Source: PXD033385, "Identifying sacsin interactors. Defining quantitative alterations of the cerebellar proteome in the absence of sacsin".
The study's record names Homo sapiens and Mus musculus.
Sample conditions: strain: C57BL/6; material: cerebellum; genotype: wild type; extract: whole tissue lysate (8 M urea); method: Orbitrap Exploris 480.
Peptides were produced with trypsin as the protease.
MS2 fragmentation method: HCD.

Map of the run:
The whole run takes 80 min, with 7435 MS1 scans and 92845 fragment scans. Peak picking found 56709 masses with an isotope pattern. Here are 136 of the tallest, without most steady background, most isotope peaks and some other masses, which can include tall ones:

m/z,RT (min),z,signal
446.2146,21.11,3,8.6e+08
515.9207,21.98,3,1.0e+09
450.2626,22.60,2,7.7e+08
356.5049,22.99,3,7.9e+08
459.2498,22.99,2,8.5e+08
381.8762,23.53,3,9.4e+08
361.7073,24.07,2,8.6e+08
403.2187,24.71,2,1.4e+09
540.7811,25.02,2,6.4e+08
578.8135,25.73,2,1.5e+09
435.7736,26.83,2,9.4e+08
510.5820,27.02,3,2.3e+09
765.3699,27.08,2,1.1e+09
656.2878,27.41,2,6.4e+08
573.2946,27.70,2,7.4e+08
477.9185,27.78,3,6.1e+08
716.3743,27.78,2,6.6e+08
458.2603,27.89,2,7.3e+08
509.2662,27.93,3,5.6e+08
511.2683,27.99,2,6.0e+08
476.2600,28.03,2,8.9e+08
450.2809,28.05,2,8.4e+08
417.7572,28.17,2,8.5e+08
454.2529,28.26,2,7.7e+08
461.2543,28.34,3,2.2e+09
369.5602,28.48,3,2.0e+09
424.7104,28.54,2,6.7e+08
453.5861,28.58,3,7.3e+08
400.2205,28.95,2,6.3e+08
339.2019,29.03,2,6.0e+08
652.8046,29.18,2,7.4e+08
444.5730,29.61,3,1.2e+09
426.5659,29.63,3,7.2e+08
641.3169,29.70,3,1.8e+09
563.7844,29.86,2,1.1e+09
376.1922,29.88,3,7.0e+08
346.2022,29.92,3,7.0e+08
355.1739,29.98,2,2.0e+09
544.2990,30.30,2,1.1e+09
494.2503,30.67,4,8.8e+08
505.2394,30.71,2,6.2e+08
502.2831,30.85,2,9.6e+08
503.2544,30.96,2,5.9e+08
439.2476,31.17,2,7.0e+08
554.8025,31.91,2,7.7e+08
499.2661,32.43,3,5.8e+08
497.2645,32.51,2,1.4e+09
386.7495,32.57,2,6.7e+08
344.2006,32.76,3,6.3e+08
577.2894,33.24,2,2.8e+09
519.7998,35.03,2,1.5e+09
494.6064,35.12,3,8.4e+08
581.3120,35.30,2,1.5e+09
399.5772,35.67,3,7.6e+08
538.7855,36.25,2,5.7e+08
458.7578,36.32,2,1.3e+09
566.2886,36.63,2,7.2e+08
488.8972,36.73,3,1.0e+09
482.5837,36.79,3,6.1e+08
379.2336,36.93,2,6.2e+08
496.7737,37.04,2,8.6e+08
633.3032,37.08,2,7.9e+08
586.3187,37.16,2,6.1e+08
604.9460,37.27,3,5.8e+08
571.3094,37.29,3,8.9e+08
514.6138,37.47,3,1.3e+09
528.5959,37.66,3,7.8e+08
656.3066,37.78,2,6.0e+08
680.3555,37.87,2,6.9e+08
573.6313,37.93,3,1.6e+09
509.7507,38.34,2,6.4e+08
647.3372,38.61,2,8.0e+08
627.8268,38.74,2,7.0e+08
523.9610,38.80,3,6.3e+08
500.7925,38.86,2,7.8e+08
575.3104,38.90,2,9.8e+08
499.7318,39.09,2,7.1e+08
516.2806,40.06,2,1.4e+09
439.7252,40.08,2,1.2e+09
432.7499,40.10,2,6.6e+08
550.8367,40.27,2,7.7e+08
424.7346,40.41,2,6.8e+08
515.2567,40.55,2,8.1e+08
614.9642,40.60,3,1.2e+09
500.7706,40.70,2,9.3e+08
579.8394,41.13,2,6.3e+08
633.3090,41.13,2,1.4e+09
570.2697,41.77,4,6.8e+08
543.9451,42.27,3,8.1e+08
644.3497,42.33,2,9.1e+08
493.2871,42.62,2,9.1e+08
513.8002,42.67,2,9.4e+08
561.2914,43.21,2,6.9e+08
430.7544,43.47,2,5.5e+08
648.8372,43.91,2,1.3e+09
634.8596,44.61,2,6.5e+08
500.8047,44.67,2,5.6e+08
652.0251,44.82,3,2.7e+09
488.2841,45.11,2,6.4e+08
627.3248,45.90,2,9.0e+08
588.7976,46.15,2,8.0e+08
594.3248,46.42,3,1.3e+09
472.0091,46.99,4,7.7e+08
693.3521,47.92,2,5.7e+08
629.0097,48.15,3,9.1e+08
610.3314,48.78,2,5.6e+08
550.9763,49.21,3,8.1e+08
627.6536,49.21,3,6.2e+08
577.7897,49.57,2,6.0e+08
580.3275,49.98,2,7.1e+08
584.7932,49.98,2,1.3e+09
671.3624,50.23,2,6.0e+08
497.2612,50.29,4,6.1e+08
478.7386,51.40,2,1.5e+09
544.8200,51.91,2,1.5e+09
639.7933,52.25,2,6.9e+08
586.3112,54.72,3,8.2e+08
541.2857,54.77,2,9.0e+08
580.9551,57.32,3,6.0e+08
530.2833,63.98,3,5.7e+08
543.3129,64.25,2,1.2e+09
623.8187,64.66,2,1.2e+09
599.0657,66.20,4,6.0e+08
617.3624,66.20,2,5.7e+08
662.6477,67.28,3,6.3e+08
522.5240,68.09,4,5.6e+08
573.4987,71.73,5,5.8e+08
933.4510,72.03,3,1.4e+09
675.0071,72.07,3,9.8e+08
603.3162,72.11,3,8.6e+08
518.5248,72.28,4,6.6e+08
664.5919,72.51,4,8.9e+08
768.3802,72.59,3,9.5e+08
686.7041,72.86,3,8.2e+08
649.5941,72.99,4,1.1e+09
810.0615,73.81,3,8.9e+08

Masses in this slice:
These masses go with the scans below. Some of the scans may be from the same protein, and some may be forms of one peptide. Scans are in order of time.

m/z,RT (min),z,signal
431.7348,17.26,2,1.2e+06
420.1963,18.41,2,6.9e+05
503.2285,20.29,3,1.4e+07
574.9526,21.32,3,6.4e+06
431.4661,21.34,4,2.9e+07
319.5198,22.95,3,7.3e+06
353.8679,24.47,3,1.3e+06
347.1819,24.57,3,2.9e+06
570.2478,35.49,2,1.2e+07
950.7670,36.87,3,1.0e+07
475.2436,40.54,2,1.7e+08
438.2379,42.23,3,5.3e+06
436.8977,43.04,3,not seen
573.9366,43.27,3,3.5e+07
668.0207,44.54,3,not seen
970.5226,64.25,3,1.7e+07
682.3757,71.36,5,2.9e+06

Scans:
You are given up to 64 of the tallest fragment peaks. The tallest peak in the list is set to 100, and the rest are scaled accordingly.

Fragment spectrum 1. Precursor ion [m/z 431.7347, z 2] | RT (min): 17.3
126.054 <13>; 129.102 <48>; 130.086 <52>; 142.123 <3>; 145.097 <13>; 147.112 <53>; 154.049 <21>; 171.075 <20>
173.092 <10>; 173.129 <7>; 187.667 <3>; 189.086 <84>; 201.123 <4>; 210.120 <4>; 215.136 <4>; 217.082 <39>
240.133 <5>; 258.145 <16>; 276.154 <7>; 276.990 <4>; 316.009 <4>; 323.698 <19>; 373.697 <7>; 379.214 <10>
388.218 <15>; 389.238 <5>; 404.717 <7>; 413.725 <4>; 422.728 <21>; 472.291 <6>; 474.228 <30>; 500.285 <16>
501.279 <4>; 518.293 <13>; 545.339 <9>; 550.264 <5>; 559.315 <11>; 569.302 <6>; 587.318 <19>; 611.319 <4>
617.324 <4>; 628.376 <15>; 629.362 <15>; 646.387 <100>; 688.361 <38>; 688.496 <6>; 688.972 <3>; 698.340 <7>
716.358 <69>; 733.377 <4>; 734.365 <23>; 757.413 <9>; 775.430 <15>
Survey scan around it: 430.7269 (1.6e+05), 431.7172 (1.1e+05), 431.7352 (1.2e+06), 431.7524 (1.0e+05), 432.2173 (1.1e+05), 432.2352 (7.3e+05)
Peak labels: 129.102 = y1-H2O+ | 130.086 = y1-NH3+ | 147.112 = y1+ | 189.086 = a2+ | 217.082 = b2+ | 258.145 = y2-H2O+ | 276.154 = y2+ | 323.698 = y5++ | 379.214 = y6-H2O++ | 388.218 = y6++ | 389.238 = y3+ | 422.728 = precursor-H2O++ | 474.228 = b4+ | 500.285 = internal ETRI | 545.339 = y4+ | 559.315 = a5+ | 569.302 = b5-H2O+ | 587.318 = b5+ | 628.376 = y5-H2O+ | 629.362 = y5-NH3+ | 646.387 = y5+ | 688.361 = a6+ | 698.340 = b6-H2O+ | 716.358 = b6+ | 757.413 = y6-H2O+ | 775.430 = y6+
Assignment: SETRIEK 99%
Source protein: Band 4.1-like protein 3 (Epb41l3, Q9WV92) (or a close relative)

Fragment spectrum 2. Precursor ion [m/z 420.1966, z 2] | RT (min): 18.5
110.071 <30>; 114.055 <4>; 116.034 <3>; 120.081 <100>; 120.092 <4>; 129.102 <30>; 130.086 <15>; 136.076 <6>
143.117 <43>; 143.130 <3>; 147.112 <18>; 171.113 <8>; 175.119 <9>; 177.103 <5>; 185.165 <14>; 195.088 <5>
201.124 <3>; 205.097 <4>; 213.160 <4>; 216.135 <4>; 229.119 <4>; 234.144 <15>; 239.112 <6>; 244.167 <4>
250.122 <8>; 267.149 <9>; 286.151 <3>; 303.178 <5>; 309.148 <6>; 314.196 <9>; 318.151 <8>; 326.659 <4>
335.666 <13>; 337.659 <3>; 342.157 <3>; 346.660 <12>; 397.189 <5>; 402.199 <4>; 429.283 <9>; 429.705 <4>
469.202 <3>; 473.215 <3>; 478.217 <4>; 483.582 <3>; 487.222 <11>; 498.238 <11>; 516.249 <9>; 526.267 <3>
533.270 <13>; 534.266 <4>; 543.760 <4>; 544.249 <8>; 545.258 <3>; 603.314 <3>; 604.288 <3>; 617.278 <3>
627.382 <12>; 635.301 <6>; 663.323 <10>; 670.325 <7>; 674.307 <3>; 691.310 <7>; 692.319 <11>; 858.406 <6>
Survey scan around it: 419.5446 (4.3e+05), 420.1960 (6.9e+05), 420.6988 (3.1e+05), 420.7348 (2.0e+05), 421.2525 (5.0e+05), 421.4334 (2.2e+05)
Peak labels: 110.071 = immonium H | 120.081 = immonium F | 129.102 = y1-H2O+ | 130.086 = y1-NH3+ | 147.112 = y1+ | 177.103 = a2+ | 195.088 = internal GH | 205.097 = b2+ | 239.112 = internal HT | 250.122 = y2+ | 309.148 = y5-H2O++ | 318.151 = y5++ | 337.659 = y6-H2O++ | 342.157 = b3+ | 346.660 = y6++ | 397.189 = y3+ | 498.238 = y4+ | 617.278 = y5-H2O+ | 635.301 = y5+ | 674.307 = y6-H2O+ | 692.319 = y6+
Assignment: FGHTFCK 99%
Source protein: Transcriptional activator protein Pur-alpha (Pura, P42669)

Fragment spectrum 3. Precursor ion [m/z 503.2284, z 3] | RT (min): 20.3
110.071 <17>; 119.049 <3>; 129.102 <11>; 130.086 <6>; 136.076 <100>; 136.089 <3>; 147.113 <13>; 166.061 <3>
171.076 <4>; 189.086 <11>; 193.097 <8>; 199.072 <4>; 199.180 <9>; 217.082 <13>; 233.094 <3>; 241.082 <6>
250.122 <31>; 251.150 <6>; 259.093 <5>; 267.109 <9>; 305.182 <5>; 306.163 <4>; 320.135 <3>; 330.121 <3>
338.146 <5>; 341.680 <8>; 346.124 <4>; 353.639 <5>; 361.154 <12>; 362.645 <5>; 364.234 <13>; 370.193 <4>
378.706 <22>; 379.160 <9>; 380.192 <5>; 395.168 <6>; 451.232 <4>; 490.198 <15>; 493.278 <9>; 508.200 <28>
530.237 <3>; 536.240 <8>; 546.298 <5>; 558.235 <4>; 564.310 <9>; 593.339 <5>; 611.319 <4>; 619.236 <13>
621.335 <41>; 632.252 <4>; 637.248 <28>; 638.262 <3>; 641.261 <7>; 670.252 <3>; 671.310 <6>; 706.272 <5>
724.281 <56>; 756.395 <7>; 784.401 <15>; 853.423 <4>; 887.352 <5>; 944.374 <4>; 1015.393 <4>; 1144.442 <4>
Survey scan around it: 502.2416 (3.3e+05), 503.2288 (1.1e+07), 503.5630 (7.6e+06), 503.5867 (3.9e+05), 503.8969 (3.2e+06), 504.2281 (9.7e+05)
Peak labels: 110.071 = immonium H | 129.102 = y1-H2O+ | 130.086 = y1-NH3+ | 136.076 = immonium Y | 147.113 = y1+ | 189.086 = internal SE-CO | 199.072 = internal SE-H2O | 199.180 = a2+ | 217.082 = internal SE | 233.094 = y2-NH3+ | 241.082 = internal EE-H2O | 250.122 = y2+ | 251.150 = internal IH | 259.093 = internal EE | 267.109 = internal HE | 320.135 = internal HEA-H2O | 338.146 = internal HEA | 346.124 = internal SEE | 353.639 = y6-H2O++ | 361.154 = y3-H2O+ | 362.645 = y6++ | 364.234 = b3+ | 379.160 = y3+ | 380.192 = internal IHE | 395.168 = internal HEAG | 451.232 = internal IHEA | 490.198 = y4-H2O+ | 493.278 = b4+ | 508.200 = y4+ | 546.298 = b5-H2O+ | 564.310 = b5+ | 593.339 = a6+ | 619.236 = y5-H2O+ | 621.335 = b6+ | 632.252 = y11-H2O++ | 637.248 = y5+ | 641.261 = y11++ | 706.272 = y6-H2O+ | 724.281 = y6+ | 784.401 = b7+ | 853.423 = b8-H2O+ | 887.352 = y7+ | 944.374 = y8+ | 1015.393 = y9+ | 1144.442 = y10+
Assignment: IIHEAGYSEEECK 99%
Source protein: Guanine nucleotide-binding protein G(i) subunit alpha-1 (Gnai1, B2RSH2)

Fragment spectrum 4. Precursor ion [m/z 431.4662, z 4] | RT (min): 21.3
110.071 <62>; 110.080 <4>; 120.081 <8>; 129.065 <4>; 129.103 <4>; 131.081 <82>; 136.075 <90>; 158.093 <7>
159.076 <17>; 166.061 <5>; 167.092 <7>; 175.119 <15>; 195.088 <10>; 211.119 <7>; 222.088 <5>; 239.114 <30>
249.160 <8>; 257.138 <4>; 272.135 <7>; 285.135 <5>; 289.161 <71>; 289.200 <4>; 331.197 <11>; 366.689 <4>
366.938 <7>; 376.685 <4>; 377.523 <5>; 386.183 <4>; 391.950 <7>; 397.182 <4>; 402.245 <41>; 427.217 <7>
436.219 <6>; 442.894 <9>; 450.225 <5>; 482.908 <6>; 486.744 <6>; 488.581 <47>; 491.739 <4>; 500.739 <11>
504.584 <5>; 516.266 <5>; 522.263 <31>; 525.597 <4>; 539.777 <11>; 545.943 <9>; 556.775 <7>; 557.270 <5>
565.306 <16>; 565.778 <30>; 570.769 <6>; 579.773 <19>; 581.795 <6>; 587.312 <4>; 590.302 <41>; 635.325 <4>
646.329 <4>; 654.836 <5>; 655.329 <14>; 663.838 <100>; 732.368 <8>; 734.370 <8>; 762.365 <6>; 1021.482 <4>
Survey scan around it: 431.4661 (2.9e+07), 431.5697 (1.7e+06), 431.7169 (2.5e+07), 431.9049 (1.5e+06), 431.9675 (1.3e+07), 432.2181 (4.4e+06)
Peak labels: 110.071 = immonium H | 120.081 = immonium F | 131.081 = a2+ | 136.075 = immonium Y | 158.093 = y1-NH3+ | 159.076 = b2+ | 175.119 = y1+ | 211.119 = internal TH-CO | 239.114 = internal TH | 257.138 = internal HF-CO | 272.135 = y3-NH3+ | 285.135 = internal HF | 289.161 = y3+ | 366.689 = y12++++ | 386.183 = internal THF | 391.950 = y13++++ | 397.182 = b4+ | 402.245 = y4+ | 442.894 = y11+++ | 488.581 = y12+++ | 522.263 = y13+++ | 539.777 = y9++ | 545.943 = y14+++ | 565.306 = y5+ | 570.769 = b10-H2O++ | 579.773 = b10++ | 581.795 = y10-NH3++ | 590.302 = y10++ | 654.836 = y11-H2O++ | 655.329 = y11-NH3++ | 663.838 = y11++ | 732.368 = y12++ | 1021.482 = b9+
Assignment: SATHFTGRYHYLGGR 99%
Source protein: NAD(P)H-hydrate epimerase (Naxe, Q8K4Z3)

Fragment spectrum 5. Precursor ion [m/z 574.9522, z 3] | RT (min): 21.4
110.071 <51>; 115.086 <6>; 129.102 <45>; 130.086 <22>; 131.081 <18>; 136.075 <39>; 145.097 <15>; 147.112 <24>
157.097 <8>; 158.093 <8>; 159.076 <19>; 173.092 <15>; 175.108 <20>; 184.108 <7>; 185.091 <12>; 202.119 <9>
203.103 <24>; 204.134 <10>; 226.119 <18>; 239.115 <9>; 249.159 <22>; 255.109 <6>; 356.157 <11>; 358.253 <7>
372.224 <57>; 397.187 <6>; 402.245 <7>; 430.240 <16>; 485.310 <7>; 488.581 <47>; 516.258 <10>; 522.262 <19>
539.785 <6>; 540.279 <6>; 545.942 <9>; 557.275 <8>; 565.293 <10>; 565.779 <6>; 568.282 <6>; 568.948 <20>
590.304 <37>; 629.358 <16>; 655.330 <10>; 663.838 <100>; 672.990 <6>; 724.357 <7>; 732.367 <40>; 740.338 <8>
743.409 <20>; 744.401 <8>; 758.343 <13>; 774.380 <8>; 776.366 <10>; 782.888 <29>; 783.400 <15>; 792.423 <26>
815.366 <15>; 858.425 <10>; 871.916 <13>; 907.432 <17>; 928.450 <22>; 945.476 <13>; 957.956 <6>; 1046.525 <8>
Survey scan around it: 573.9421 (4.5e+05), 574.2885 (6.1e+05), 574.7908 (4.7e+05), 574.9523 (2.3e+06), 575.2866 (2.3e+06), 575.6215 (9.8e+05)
Same neutral mass as scan 4, in a different charge state and at about the same time. The peaks in common include scan 4's y4+, y9++, y10++, y11++, y12++, y12+++, y13+++ and y14+++.
Peak labels: 110.071 = immonium H | 131.081 = a2+ | 136.075 = immonium Y | 158.093 = y1-NH3+ | 159.076 = b2+ | 397.187 = b4+ | 402.245 = y4+ | 488.581 = y12+++ | 522.262 = y13+++ | 539.785 = y9++ | 545.942 = y14+++ | 568.948 = precursor-H2O+++ | 590.304 = y10++ | 655.330 = y11-NH3++ | 663.838 = y11++ | 732.367 = y12++ | 774.380 = y13-NH3++ | 782.888 = y13++ | 858.425 = b8+
Assignment: SATHFTGRYHYLGGR 99%
Source protein: NAD(P)H-hydrate epimerase (Naxe, Q8K4Z3)

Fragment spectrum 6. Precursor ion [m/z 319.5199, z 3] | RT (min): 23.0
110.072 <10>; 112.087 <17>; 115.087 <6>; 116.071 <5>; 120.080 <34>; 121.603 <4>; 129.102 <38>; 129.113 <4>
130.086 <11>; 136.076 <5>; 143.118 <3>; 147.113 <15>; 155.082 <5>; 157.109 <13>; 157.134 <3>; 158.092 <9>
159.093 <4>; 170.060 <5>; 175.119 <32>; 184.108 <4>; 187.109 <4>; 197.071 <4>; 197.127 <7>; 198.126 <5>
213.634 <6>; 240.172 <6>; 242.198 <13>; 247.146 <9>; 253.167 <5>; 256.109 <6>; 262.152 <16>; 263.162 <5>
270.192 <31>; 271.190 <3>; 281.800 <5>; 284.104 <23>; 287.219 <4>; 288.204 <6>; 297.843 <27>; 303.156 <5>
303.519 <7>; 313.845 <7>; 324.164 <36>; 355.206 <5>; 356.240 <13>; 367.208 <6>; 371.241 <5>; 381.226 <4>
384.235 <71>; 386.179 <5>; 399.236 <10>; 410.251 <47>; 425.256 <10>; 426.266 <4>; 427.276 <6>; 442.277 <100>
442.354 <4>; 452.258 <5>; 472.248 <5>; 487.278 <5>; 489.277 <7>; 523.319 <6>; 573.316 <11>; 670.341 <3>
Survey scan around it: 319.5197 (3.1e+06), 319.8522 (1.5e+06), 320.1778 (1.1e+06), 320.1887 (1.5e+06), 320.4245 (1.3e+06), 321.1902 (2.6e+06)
Peak labels: 112.087 = immonium R-NH3 | 129.113 = a1+ | 155.082 = internal AT(-h2o) | 157.109 = y1-H2O+ | 158.092 = y1-NH3+ | 175.119 = y1+ | 184.108 = b3-NH3++ | 197.127 = internal T(-h2o)L | 242.198 = a2+ | 253.167 = b2-NH3+ | 270.192 = b2+ | 288.204 = y2+ | 313.845 = precursor-NH3+++ | 356.240 = a3+ | 367.208 = b3-NH3+ | 371.241 = y3+ | 384.235 = b3+ | 442.277 = y4+ | 573.316 = y5+ | 670.341 = y6-NH3+
Assignment: RLNMAT(-h2o)LR 90%
Source protein: ATP-dependent RNA helicase A (Dhx9, O70133)

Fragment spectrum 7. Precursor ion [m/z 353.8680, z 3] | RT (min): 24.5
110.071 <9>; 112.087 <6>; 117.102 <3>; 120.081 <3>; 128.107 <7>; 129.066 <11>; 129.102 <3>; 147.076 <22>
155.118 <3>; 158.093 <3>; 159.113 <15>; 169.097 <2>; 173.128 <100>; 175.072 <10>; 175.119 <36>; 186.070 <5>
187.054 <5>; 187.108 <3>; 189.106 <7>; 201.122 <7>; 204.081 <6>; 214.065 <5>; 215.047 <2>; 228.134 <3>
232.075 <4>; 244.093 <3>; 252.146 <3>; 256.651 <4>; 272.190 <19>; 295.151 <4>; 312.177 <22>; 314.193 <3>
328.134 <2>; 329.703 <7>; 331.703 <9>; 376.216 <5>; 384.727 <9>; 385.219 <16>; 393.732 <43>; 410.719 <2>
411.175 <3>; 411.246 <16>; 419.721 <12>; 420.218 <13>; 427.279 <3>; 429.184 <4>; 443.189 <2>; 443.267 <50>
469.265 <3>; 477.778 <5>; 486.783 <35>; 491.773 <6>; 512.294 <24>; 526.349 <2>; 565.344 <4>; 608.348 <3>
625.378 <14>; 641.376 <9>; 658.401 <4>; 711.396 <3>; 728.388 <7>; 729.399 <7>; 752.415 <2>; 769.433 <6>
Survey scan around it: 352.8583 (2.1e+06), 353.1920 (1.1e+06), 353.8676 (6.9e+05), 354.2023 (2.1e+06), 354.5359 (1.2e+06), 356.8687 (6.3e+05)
Peak labels: 112.087 = immonium R-NH3 | 147.076 = a2+ | 158.093 = y1-NH3+ | 159.113 = internal SV-CO | 169.097 = internal SV-H2O | 175.072 = b2+ | 175.119 = y1+ | 187.108 = internal SV | 228.134 = internal VQ | 244.093 = internal QD | 272.190 = y4++ | 314.193 = y2-NH3+ | 329.703 = y5++ | 384.727 = y6-H2O++ | 385.219 = y6-NH3++ | 393.732 = y6++ | 427.279 = y3-NH3+ | 443.267 = y7++ | 477.778 = y8-H2O++ | 486.783 = y8++ | 526.349 = y4-NH3+ | 641.376 = y5-NH3+ | 658.401 = y5+ | 769.433 = y6-NH3+
Assignment: SSVQDVLRR 99%
Source protein: Aminomethyltransferase, mitochondrial (Amt, Q8CFA2)

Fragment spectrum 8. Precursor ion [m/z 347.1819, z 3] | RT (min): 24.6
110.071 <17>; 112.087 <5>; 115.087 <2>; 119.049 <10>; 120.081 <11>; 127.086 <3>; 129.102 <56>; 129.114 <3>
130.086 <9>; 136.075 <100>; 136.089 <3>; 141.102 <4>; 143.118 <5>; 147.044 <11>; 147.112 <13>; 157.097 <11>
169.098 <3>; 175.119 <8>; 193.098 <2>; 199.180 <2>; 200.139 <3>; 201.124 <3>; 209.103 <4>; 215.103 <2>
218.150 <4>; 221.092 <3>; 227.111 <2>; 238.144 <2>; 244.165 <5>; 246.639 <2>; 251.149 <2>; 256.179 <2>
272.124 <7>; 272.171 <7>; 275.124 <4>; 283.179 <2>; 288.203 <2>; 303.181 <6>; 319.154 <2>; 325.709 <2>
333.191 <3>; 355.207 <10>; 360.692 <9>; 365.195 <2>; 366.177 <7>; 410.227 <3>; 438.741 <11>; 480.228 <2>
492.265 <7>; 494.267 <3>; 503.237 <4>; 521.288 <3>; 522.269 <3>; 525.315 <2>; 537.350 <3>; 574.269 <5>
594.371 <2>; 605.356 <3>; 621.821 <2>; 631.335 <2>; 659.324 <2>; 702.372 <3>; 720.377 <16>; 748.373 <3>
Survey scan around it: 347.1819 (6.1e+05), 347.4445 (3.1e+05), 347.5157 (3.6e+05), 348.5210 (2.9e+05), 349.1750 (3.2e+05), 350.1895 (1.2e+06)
Peak labels: 110.071 = immonium H | 129.102 = y1-H2O+ | 130.086 = y1-NH3+ | 136.075 = immonium Y | 147.112 = y1+ | 157.097 = internal GV | 193.098 = a2+ | 200.139 = y2-H2O+ | 201.124 = y2-NH3+ | 209.103 = internal HA | 215.103 = internal VD | 218.150 = y2+ | 221.092 = b2+ | 246.639 = y4++ | 251.149 = internal LH | 272.124 = internal GVD | 275.124 = internal HH | 303.181 = y5++ | 355.207 = y3+ | 360.692 = y6++ | 366.177 = internal DLH | 410.227 = y7++ | 438.741 = y8++ | 492.265 = y4+ | 503.237 = internal DLHH | 605.356 = y5+ | 702.372 = y6-H2O+ | 720.377 = y6+
Assignment: YGVDLHHAK 99%
Source protein: Band 4.1-like protein 3 (Epb41l3, Q9WV92) (or a close relative)

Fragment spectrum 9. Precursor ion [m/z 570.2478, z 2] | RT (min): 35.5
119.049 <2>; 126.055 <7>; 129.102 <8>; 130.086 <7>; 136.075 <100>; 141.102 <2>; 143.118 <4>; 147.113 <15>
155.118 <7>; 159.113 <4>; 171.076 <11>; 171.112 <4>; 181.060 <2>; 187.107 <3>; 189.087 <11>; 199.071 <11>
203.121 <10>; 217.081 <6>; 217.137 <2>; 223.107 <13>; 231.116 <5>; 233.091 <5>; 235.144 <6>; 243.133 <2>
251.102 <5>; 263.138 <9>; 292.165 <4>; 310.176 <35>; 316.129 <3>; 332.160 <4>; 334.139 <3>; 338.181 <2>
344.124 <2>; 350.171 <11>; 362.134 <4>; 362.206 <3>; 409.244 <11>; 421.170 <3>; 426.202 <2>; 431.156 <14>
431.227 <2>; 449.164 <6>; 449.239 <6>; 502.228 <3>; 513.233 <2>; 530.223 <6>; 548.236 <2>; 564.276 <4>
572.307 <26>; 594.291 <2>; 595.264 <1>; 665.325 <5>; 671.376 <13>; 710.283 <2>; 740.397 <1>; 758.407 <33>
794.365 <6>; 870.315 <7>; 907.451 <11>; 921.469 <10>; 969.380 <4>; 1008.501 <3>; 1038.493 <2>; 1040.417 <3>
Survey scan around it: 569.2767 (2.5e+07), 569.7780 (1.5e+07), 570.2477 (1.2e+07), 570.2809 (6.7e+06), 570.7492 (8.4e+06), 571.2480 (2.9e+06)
Peak labels: 129.102 = y1-H2O+ | 130.086 = y1-NH3+ | 143.118 = a2+ | 147.113 = y1+ | 171.112 = b2+ | 187.107 = y2-NH3+ | 710.283 = y6+ | 870.315 = y7+ | 969.380 = y8+ | 1040.417 = y9+
Assignment: VAVC(cam)DMMEGK 90%
Source protein: Ubiquitin-conjugating enzyme E2 Z (Ube2z, Q3UE37)
Another precursor seems to contribute: ESYSVYVYK, charge 2, m/z 569.28; its peaks: 217.081 = b2+ | 310.176 = y2+ | 409.244 = y3+ | 572.307 = y4+ | 671.376 = y5+ | 758.407 = y6+ | 921.469 = y7+ | 1008.501 = y8+

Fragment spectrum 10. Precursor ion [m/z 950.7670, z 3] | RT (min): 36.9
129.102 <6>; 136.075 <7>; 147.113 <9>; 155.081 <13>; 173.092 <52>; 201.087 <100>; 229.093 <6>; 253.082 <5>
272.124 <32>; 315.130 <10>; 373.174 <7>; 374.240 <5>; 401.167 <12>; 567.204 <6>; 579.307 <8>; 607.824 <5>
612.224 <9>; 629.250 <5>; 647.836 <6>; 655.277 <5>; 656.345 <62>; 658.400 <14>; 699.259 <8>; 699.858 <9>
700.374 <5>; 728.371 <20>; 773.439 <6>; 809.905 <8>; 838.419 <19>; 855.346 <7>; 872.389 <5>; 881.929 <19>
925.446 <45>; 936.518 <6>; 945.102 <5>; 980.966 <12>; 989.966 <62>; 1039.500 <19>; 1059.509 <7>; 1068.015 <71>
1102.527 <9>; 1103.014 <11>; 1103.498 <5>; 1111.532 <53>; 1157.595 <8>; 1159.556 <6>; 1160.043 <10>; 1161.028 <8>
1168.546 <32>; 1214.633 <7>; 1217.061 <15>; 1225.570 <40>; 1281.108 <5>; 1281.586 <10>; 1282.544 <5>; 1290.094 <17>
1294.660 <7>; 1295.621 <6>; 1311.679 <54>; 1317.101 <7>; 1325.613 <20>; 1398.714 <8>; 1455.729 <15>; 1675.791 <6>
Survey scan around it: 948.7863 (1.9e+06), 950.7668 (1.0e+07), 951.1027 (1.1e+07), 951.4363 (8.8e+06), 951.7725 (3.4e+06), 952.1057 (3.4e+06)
Peak labels: 129.102 = y1-H2O+ | 136.075 = immonium Y | 147.113 = y1+ | 155.081 = internal PG | 173.092 = a2+ | 201.087 = b2+ | 229.093 = internal NN | 272.124 = b3+ | 315.130 = internal AEN | 373.174 = a4+ | 374.240 = y3+ | 401.167 = b4+ | 579.307 = y10++ | 607.824 = y11++ | 612.224 = b6-NH3+ | 629.250 = b6+ | 647.836 = y12-NH3++ | 656.345 = y12++ | 658.400 = y6+ | 699.259 = b7-NH3+ | 699.858 = y13++ | 728.371 = y14++ | 809.905 = y15++ | 838.419 = y16++ | 855.346 = b9-NH3+ | 881.929 = y17++ | 925.446 = y18++ | 945.102 = precursor-NH3+++ | 980.966 = y19-H2O++ | 989.966 = y19++ | 1039.500 = y20++ | 1059.509 = y21-NH3++ | 1068.015 = y21++ | 1102.527 = y22-H2O++ | 1103.014 = y22-NH3++ | 1111.532 = y22++ | 1157.595 = y10+ | 1159.556 = y23-H2O++ | 1160.043 = y23-NH3++ | 1168.546 = y23++ | 1214.633 = y11+ | 1217.061 = y24-NH3++ | 1225.570 = y24++ | 1281.586 = y25-NH3++ | 1290.094 = y25++ | 1294.660 = y12-NH3+ | 1311.679 = y12+ | 1317.101 = y26-NH3++ | 1325.613 = y26++ | 1398.714 = y13+ | 1455.729 = y14+
Assignment: AEAENNSGVESSGYGSPGPTWDRGANLK 99%
Source protein: a variant or close relative of ATP-dependent RNA helicase A (Dhx9, O70133)

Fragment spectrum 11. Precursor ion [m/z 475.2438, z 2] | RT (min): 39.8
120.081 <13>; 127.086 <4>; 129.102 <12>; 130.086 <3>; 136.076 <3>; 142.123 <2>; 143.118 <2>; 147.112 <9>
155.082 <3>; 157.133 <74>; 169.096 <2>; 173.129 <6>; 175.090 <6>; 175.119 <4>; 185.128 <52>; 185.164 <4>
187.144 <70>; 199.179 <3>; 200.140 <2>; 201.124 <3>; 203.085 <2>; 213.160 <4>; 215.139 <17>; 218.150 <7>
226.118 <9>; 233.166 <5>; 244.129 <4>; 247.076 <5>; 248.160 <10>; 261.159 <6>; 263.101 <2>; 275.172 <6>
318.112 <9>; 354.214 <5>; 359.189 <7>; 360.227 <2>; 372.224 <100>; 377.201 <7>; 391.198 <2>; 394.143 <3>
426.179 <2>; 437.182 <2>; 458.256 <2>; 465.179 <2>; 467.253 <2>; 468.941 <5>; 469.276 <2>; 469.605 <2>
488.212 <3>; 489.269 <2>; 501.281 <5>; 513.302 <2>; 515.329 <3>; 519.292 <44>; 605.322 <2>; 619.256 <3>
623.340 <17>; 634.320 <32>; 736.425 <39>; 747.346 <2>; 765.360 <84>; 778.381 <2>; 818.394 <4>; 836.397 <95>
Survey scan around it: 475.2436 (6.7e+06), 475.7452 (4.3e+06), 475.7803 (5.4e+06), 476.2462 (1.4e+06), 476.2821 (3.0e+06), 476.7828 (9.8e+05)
Peak labels: 120.081 = immonium F | 127.086 = internal PG-CO | 129.102 = y1-H2O+ | 130.086 = y1-NH3+ | 147.112 = y1+ | 155.082 = internal PG | 157.133 = a2+ | 175.090 = internal AM-CO | 185.128 = b2+ | 200.140 = y2-H2O+ | 201.124 = y2-NH3+ | 203.085 = internal AM | 218.150 = y2+ | 226.118 = internal PGA | 247.076 = internal MD | 263.101 = internal DF | 275.172 = y3+ | 318.112 = internal AMD | 354.214 = y4-H2O+ | 372.224 = y4+ | 394.143 = internal MDF | 465.179 = internal AMDF | 519.292 = y5+ | 634.320 = y6+ | 747.346 = y7-H2O+ | 765.360 = y7+ | 818.394 = y8-H2O+ | 836.397 = y8+
Assignment: IAMDFPGAK 99%
Source protein: Aminomethyltransferase, mitochondrial (Amt, Q8CFA2)

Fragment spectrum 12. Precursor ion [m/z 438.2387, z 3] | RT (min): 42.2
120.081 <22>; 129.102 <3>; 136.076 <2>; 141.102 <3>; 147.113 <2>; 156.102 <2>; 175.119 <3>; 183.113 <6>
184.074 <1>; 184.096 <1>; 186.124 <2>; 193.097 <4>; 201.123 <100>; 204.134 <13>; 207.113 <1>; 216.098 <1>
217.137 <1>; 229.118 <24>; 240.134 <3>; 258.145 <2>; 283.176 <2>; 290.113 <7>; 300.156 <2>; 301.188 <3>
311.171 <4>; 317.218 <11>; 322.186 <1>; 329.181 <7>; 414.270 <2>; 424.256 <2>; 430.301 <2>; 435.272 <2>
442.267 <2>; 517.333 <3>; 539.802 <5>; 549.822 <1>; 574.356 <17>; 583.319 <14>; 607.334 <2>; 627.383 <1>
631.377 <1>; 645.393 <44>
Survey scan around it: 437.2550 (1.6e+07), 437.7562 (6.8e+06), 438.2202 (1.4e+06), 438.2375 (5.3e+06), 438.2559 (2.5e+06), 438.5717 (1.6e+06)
Peak labels: 120.081 = immonium F | 175.119 = y1+ | 207.113 = a2+ | 322.186 = y2+ | 435.272 = y3+ | 539.802 = y9++ | 583.319 = y10++
Assignment: FSSRAESLIFR 90%
Source protein: S-methyl-5'-thioadenosine phosphorylase (Mtap, Q9CQ65)

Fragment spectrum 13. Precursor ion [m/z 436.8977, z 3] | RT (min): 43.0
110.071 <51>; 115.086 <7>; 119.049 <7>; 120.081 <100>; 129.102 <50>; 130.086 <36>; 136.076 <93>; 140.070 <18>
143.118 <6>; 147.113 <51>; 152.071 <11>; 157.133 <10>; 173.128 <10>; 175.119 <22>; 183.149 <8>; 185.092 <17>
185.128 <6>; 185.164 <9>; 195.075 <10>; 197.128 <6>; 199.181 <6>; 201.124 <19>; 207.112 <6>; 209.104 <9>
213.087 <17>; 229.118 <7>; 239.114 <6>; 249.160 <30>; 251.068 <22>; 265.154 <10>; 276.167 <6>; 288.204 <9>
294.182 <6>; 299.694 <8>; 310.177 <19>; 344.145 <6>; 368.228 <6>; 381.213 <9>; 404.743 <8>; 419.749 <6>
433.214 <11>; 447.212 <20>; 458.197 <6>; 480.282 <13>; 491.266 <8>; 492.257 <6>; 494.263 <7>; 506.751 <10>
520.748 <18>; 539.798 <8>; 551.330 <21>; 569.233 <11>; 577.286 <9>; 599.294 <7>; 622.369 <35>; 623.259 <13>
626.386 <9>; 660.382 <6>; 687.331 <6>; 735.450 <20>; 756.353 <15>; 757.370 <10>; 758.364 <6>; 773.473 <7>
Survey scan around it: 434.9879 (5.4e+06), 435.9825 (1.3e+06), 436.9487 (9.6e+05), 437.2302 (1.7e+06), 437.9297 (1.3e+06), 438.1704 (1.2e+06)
Peak labels: 120.081 = immonium F | 129.102 = y1-H2O+ | 130.086 = y1-NH3+ | 147.113 = y1+ | 213.087 = b2-H2O+ | 276.167 = y4++ | 344.145 = internal DDI | 368.228 = y6++ | 539.798 = y9++ | 551.330 = y4+ | 622.369 = y5+ | 687.331 = b6+ | 735.450 = y6+ | 758.364 = b7+
Assignment: ETDDILAFTRK 99%
Source protein: Zinc transporter ZIP12 (Slc39a12, Q5FWH7)

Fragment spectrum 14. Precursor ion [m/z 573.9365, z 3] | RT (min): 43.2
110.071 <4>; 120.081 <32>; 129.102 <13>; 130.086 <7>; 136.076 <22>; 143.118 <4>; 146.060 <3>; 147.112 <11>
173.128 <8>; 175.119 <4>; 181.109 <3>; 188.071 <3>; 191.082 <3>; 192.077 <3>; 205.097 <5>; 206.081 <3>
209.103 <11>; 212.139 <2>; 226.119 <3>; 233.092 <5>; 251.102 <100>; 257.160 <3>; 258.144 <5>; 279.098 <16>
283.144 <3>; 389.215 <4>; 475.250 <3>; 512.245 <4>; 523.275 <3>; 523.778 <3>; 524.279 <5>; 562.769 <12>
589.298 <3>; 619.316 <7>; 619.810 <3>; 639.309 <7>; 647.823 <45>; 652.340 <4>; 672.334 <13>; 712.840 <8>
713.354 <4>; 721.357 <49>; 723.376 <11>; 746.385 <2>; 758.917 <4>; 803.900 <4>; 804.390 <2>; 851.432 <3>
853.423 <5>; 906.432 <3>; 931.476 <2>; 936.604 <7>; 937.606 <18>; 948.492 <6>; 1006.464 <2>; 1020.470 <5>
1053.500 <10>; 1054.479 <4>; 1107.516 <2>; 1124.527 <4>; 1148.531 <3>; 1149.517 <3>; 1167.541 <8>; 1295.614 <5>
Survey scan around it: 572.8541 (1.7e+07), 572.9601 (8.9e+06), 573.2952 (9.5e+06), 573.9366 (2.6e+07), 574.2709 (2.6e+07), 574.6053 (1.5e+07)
Peak labels: 120.081 = immonium F | 129.102 = y1-H2O+ | 130.086 = y1-NH3+ | 136.076 = immonium Y | 147.112 = y1+ | 205.097 = internal FG | 251.102 = a2+ | 257.160 = y2-H2O+ | 258.144 = y2-NH3+ | 279.098 = b2+ | 389.215 = y3+ | 512.245 = y8++ | 562.769 = y9++ | 589.298 = y5+ | 619.316 = y10++ | 639.309 = y11-NH3++ | 647.823 = y11++ | 712.840 = y12-NH3++ | 721.357 = y12++ | 1006.464 = y8-NH3+ | 1107.516 = y9-NH3+ | 1124.527 = y9+
Assignment: DYFGLTYRDAENQK 99%
Source protein: Band 4.1-like protein 3 (Epb41l3, Q9WV92)
Another precursor seems to contribute: KWEDLPPQAQSYVR, charge 3, m/z 572.96; its peaks: 175.119 = y1+ | 524.279 = y4+ | 652.340 = y5+ | 672.334 = b5+ | 723.376 = y6+ | 851.432 = y7+ | 948.492 = y8+

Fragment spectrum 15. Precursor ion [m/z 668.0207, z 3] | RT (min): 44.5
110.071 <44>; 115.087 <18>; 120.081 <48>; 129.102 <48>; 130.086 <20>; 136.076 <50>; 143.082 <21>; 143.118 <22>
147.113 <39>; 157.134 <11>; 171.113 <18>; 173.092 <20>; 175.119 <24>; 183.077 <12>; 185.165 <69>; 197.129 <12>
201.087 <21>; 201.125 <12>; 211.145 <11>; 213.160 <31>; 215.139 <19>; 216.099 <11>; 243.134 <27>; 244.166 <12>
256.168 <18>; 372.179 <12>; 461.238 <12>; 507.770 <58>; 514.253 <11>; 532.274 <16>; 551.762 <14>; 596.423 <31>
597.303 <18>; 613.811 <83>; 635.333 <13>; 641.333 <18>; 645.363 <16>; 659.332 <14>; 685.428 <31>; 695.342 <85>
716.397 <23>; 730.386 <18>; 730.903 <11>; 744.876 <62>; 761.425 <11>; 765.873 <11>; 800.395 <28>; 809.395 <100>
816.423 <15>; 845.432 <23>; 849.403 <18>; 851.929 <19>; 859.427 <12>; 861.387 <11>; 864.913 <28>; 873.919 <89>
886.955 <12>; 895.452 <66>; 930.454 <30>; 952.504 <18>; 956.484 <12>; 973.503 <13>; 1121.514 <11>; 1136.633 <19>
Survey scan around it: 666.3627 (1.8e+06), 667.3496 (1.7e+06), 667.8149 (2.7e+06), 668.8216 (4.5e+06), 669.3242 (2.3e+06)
Peak labels: 110.071 = immonium H | 129.102 = y1-H2O+ | 130.086 = y1-NH3+ | 147.113 = y1+ | 185.165 = a2+ | 213.160 = b2+ | 216.099 = internal SAG | 597.303 = y16+++ | 659.332 = b12++ | 685.428 = y6+ | 730.386 = y12++ | 816.423 = y14++ | 851.929 = y15++ | 886.955 = y16-NH3++ | 895.452 = y16++ | 1136.633 = y10+
Assignment: VLSAGDHWSLNHPQSLIK 90%
Source protein: Zinc transporter ZIP12 (Slc39a12, Q5FWH7)

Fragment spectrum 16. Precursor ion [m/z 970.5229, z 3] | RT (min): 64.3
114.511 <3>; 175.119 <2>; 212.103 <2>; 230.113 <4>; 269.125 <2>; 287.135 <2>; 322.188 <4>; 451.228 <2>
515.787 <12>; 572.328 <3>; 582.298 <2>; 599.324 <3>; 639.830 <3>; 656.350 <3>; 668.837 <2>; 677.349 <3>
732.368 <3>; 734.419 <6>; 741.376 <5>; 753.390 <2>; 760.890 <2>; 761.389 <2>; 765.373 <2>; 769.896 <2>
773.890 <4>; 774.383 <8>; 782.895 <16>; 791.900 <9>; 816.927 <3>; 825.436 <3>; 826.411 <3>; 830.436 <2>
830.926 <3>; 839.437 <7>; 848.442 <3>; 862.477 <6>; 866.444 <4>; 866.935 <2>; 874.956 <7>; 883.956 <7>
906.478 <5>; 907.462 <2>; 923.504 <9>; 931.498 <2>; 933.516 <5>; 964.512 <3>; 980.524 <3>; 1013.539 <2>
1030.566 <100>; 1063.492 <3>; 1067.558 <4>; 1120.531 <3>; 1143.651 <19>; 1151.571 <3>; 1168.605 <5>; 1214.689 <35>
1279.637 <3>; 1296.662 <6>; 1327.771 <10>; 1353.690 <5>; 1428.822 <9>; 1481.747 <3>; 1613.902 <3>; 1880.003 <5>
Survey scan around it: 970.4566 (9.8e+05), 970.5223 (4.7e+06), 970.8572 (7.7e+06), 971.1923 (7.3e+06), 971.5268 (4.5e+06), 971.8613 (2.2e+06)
Peak labels: 175.119 = y1+ | 212.103 = b2-H2O+ | 230.113 = b2+ | 269.125 = internal TQG-H2O | 287.135 = internal TQG | 322.188 = y2+ | 451.228 = y3+ | 515.787 = y9++ | 572.328 = y10++ | 582.298 = b5-NH3+ | 599.324 = b5+ | 639.830 = b13-H2O++ | 656.350 = b6+ | 668.837 = b14-NH3++ | 677.349 = b14++ | 732.368 = b15-H2O++ | 734.419 = y6+ | 741.376 = b15++ | 782.895 = b16-H2O++ | 791.900 = b16++ | 839.437 = b17-H2O++ | 848.442 = b17++ | 862.477 = y7+ | 874.956 = b18-H2O++ | 883.956 = b18++ | 906.478 = b9-NH3+ | 923.504 = b9+ | 931.498 = b19-H2O++ | 933.516 = y8+ | 964.512 = precursor-H2O+++ | 980.524 = b10+ | 1013.539 = y9-NH3+ | 1030.566 = y9+ | 1067.558 = b11+ | 1143.651 = y10+ | 1151.571 = b12-NH3+ | 1168.605 = b12+ | 1214.689 = y11+ | 1279.637 = b13-NH3+ | 1296.662 = b13+ | 1327.771 = y12+ | 1353.690 = b14+ | 1428.822 = y13+ | 1481.747 = b15+ | 1613.902 = y15+ | 1880.003 = b19+
Assignment: QTVNRGPGLGSTQGQTIALPAQGLIEFR 99%
Source protein: Transcriptional activator protein Pur-alpha (Pura, P42669)

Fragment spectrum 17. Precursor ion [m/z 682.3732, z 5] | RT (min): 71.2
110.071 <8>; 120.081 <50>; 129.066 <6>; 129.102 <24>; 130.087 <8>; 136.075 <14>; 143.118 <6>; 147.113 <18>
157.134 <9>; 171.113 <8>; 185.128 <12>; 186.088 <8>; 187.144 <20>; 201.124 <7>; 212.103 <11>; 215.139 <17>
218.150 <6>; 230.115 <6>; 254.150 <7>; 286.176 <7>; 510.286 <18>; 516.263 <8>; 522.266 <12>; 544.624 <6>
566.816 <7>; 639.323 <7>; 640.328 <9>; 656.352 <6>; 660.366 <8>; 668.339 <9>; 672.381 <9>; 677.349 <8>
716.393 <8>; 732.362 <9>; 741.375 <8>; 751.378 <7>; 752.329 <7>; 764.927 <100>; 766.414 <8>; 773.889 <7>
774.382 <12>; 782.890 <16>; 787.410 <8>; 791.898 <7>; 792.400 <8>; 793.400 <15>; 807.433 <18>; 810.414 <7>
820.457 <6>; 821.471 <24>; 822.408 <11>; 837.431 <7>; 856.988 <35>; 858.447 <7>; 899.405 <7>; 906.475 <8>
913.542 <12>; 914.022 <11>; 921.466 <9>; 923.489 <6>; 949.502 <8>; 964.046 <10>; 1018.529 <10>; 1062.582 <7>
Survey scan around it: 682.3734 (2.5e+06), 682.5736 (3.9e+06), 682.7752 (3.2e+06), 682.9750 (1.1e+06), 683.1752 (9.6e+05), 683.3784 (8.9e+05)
Relative to scan 16, this peptide measures about 498.28 Da heavier. Recurring here: scan 16's b2+, b6+, b9+, b14++, b15++ and b16++. Shifted by that mass, divided by the ion's charge: scan 16's y2+ to 820.457 (y7+ here), y3+ to 949.502 (y8+ here), y9++ to 764.927 (y14++ here), y10++ to 821.471 (y15++ here).
Peak labels: 120.081 = immonium F | 129.102 = y1-H2O+ | 130.087 = y1-NH3+ | 143.118 = internal GL-CO | 147.113 = y1+ | 157.134 = internal IA-CO | 171.113 = internal GL | 185.128 = internal IA | 186.088 = internal QG | 187.144 = internal TI-CO | 201.124 = y2-NH3+ | 212.103 = b2-H2O+ | 215.139 = internal TI | 218.150 = y2+ | 230.115 = b2+ | 286.176 = internal TIA | 510.286 = y14+++ | 639.323 = b6-NH3+ | 640.328 = b13-NH3++ | 656.352 = b6+ | 668.339 = b14-H2O++ | 672.381 = y12-NH3++ | 677.349 = b14++ | 716.393 = y13++ | 732.362 = b15-H2O++ | 741.375 = b15++ | 764.927 = y14++ | 782.890 = b16-H2O++ | 791.898 = b16++ | 792.400 = b8-H2O+ | 793.400 = b8-NH3+ | 810.414 = b8+ | 820.457 = y7+ | 821.471 = y15++ | 856.988 = y16++ | 906.475 = b9-NH3+ | 913.542 = y17++ | 923.489 = b9+ | 949.502 = y8+ | 964.046 = y18++ | 1062.582 = y9+
Assignment: QTVNRGPGLGSTQGQTIALPAQGLIEFRDALAK 99%
Source protein: Transcriptional activator protein Pur-alpha (Pura, P42669)

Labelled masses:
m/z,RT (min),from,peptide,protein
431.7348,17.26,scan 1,SETRIEK,Epb41l3 (or a close relative)
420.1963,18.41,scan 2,FGHTFCK,Pura
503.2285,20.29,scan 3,IIHEAGYSEEECK,Gnai1
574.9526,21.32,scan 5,SATHFTGRYHYLGGR,Naxe
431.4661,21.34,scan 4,SATHFTGRYHYLGGR,Naxe
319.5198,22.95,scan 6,RLNMAT(-h2o)LR,Dhx9
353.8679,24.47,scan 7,SSVQDVLRR,Amt
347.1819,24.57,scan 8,YGVDLHHAK,Epb41l3 (or a close relative)
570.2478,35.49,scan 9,VAVC(cam)DMMEGK,Ube2z
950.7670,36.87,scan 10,AEAENNSGVESSGYGSPGPTWDRGANLK,a variant or close relative of Dhx9
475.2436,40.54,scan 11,IAMDFPGAK,Amt
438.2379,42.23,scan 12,FSSRAESLIFR,Mtap
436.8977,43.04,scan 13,ETDDILAFTRK,Slc39a12
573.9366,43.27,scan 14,DYFGLTYRDAENQK,Epb41l3
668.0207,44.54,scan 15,VLSAGDHWSLNHPQSLIK,Slc39a12
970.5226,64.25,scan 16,QTVNRGPGLGSTQGQTIALPAQGLIEFR,Pura
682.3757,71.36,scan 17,QTVNRGPGLGSTQGQTIALPAQGLIEFRDALAK,Pura

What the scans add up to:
- Scans 1, 8 and 14: 3 peptides of Band 4.1-like protein 3 (Epb41l3, Q9WV92). These scans cover residues 157-170, 304-312 and 873-879 of its 929 residues. 2 of the peptides could also come from a close relative.
- Scans 2, 16 and 17: 3 peptides of Transcriptional activator protein Pur-alpha (Pura, P42669). These scans cover residues 171-203 and 266-272 of its 321 residues.
- Scans 6 and 10: 2 peptides of ATP-dependent RNA helicase A (Dhx9, O70133) or of its close relatives.
- Scans 7 and 11: 2 peptides of Aminomethyltransferase, mitochondrial (Amt, Q8CFA2). These scans cover residues 27-35 and 298-306 of its 403 residues.
- Scans 13 and 15: 2 peptides of Zinc transporter ZIP12 (Slc39a12, Q5FWH7). These scans cover residues 48-65 and 162-172 of its 689 residues.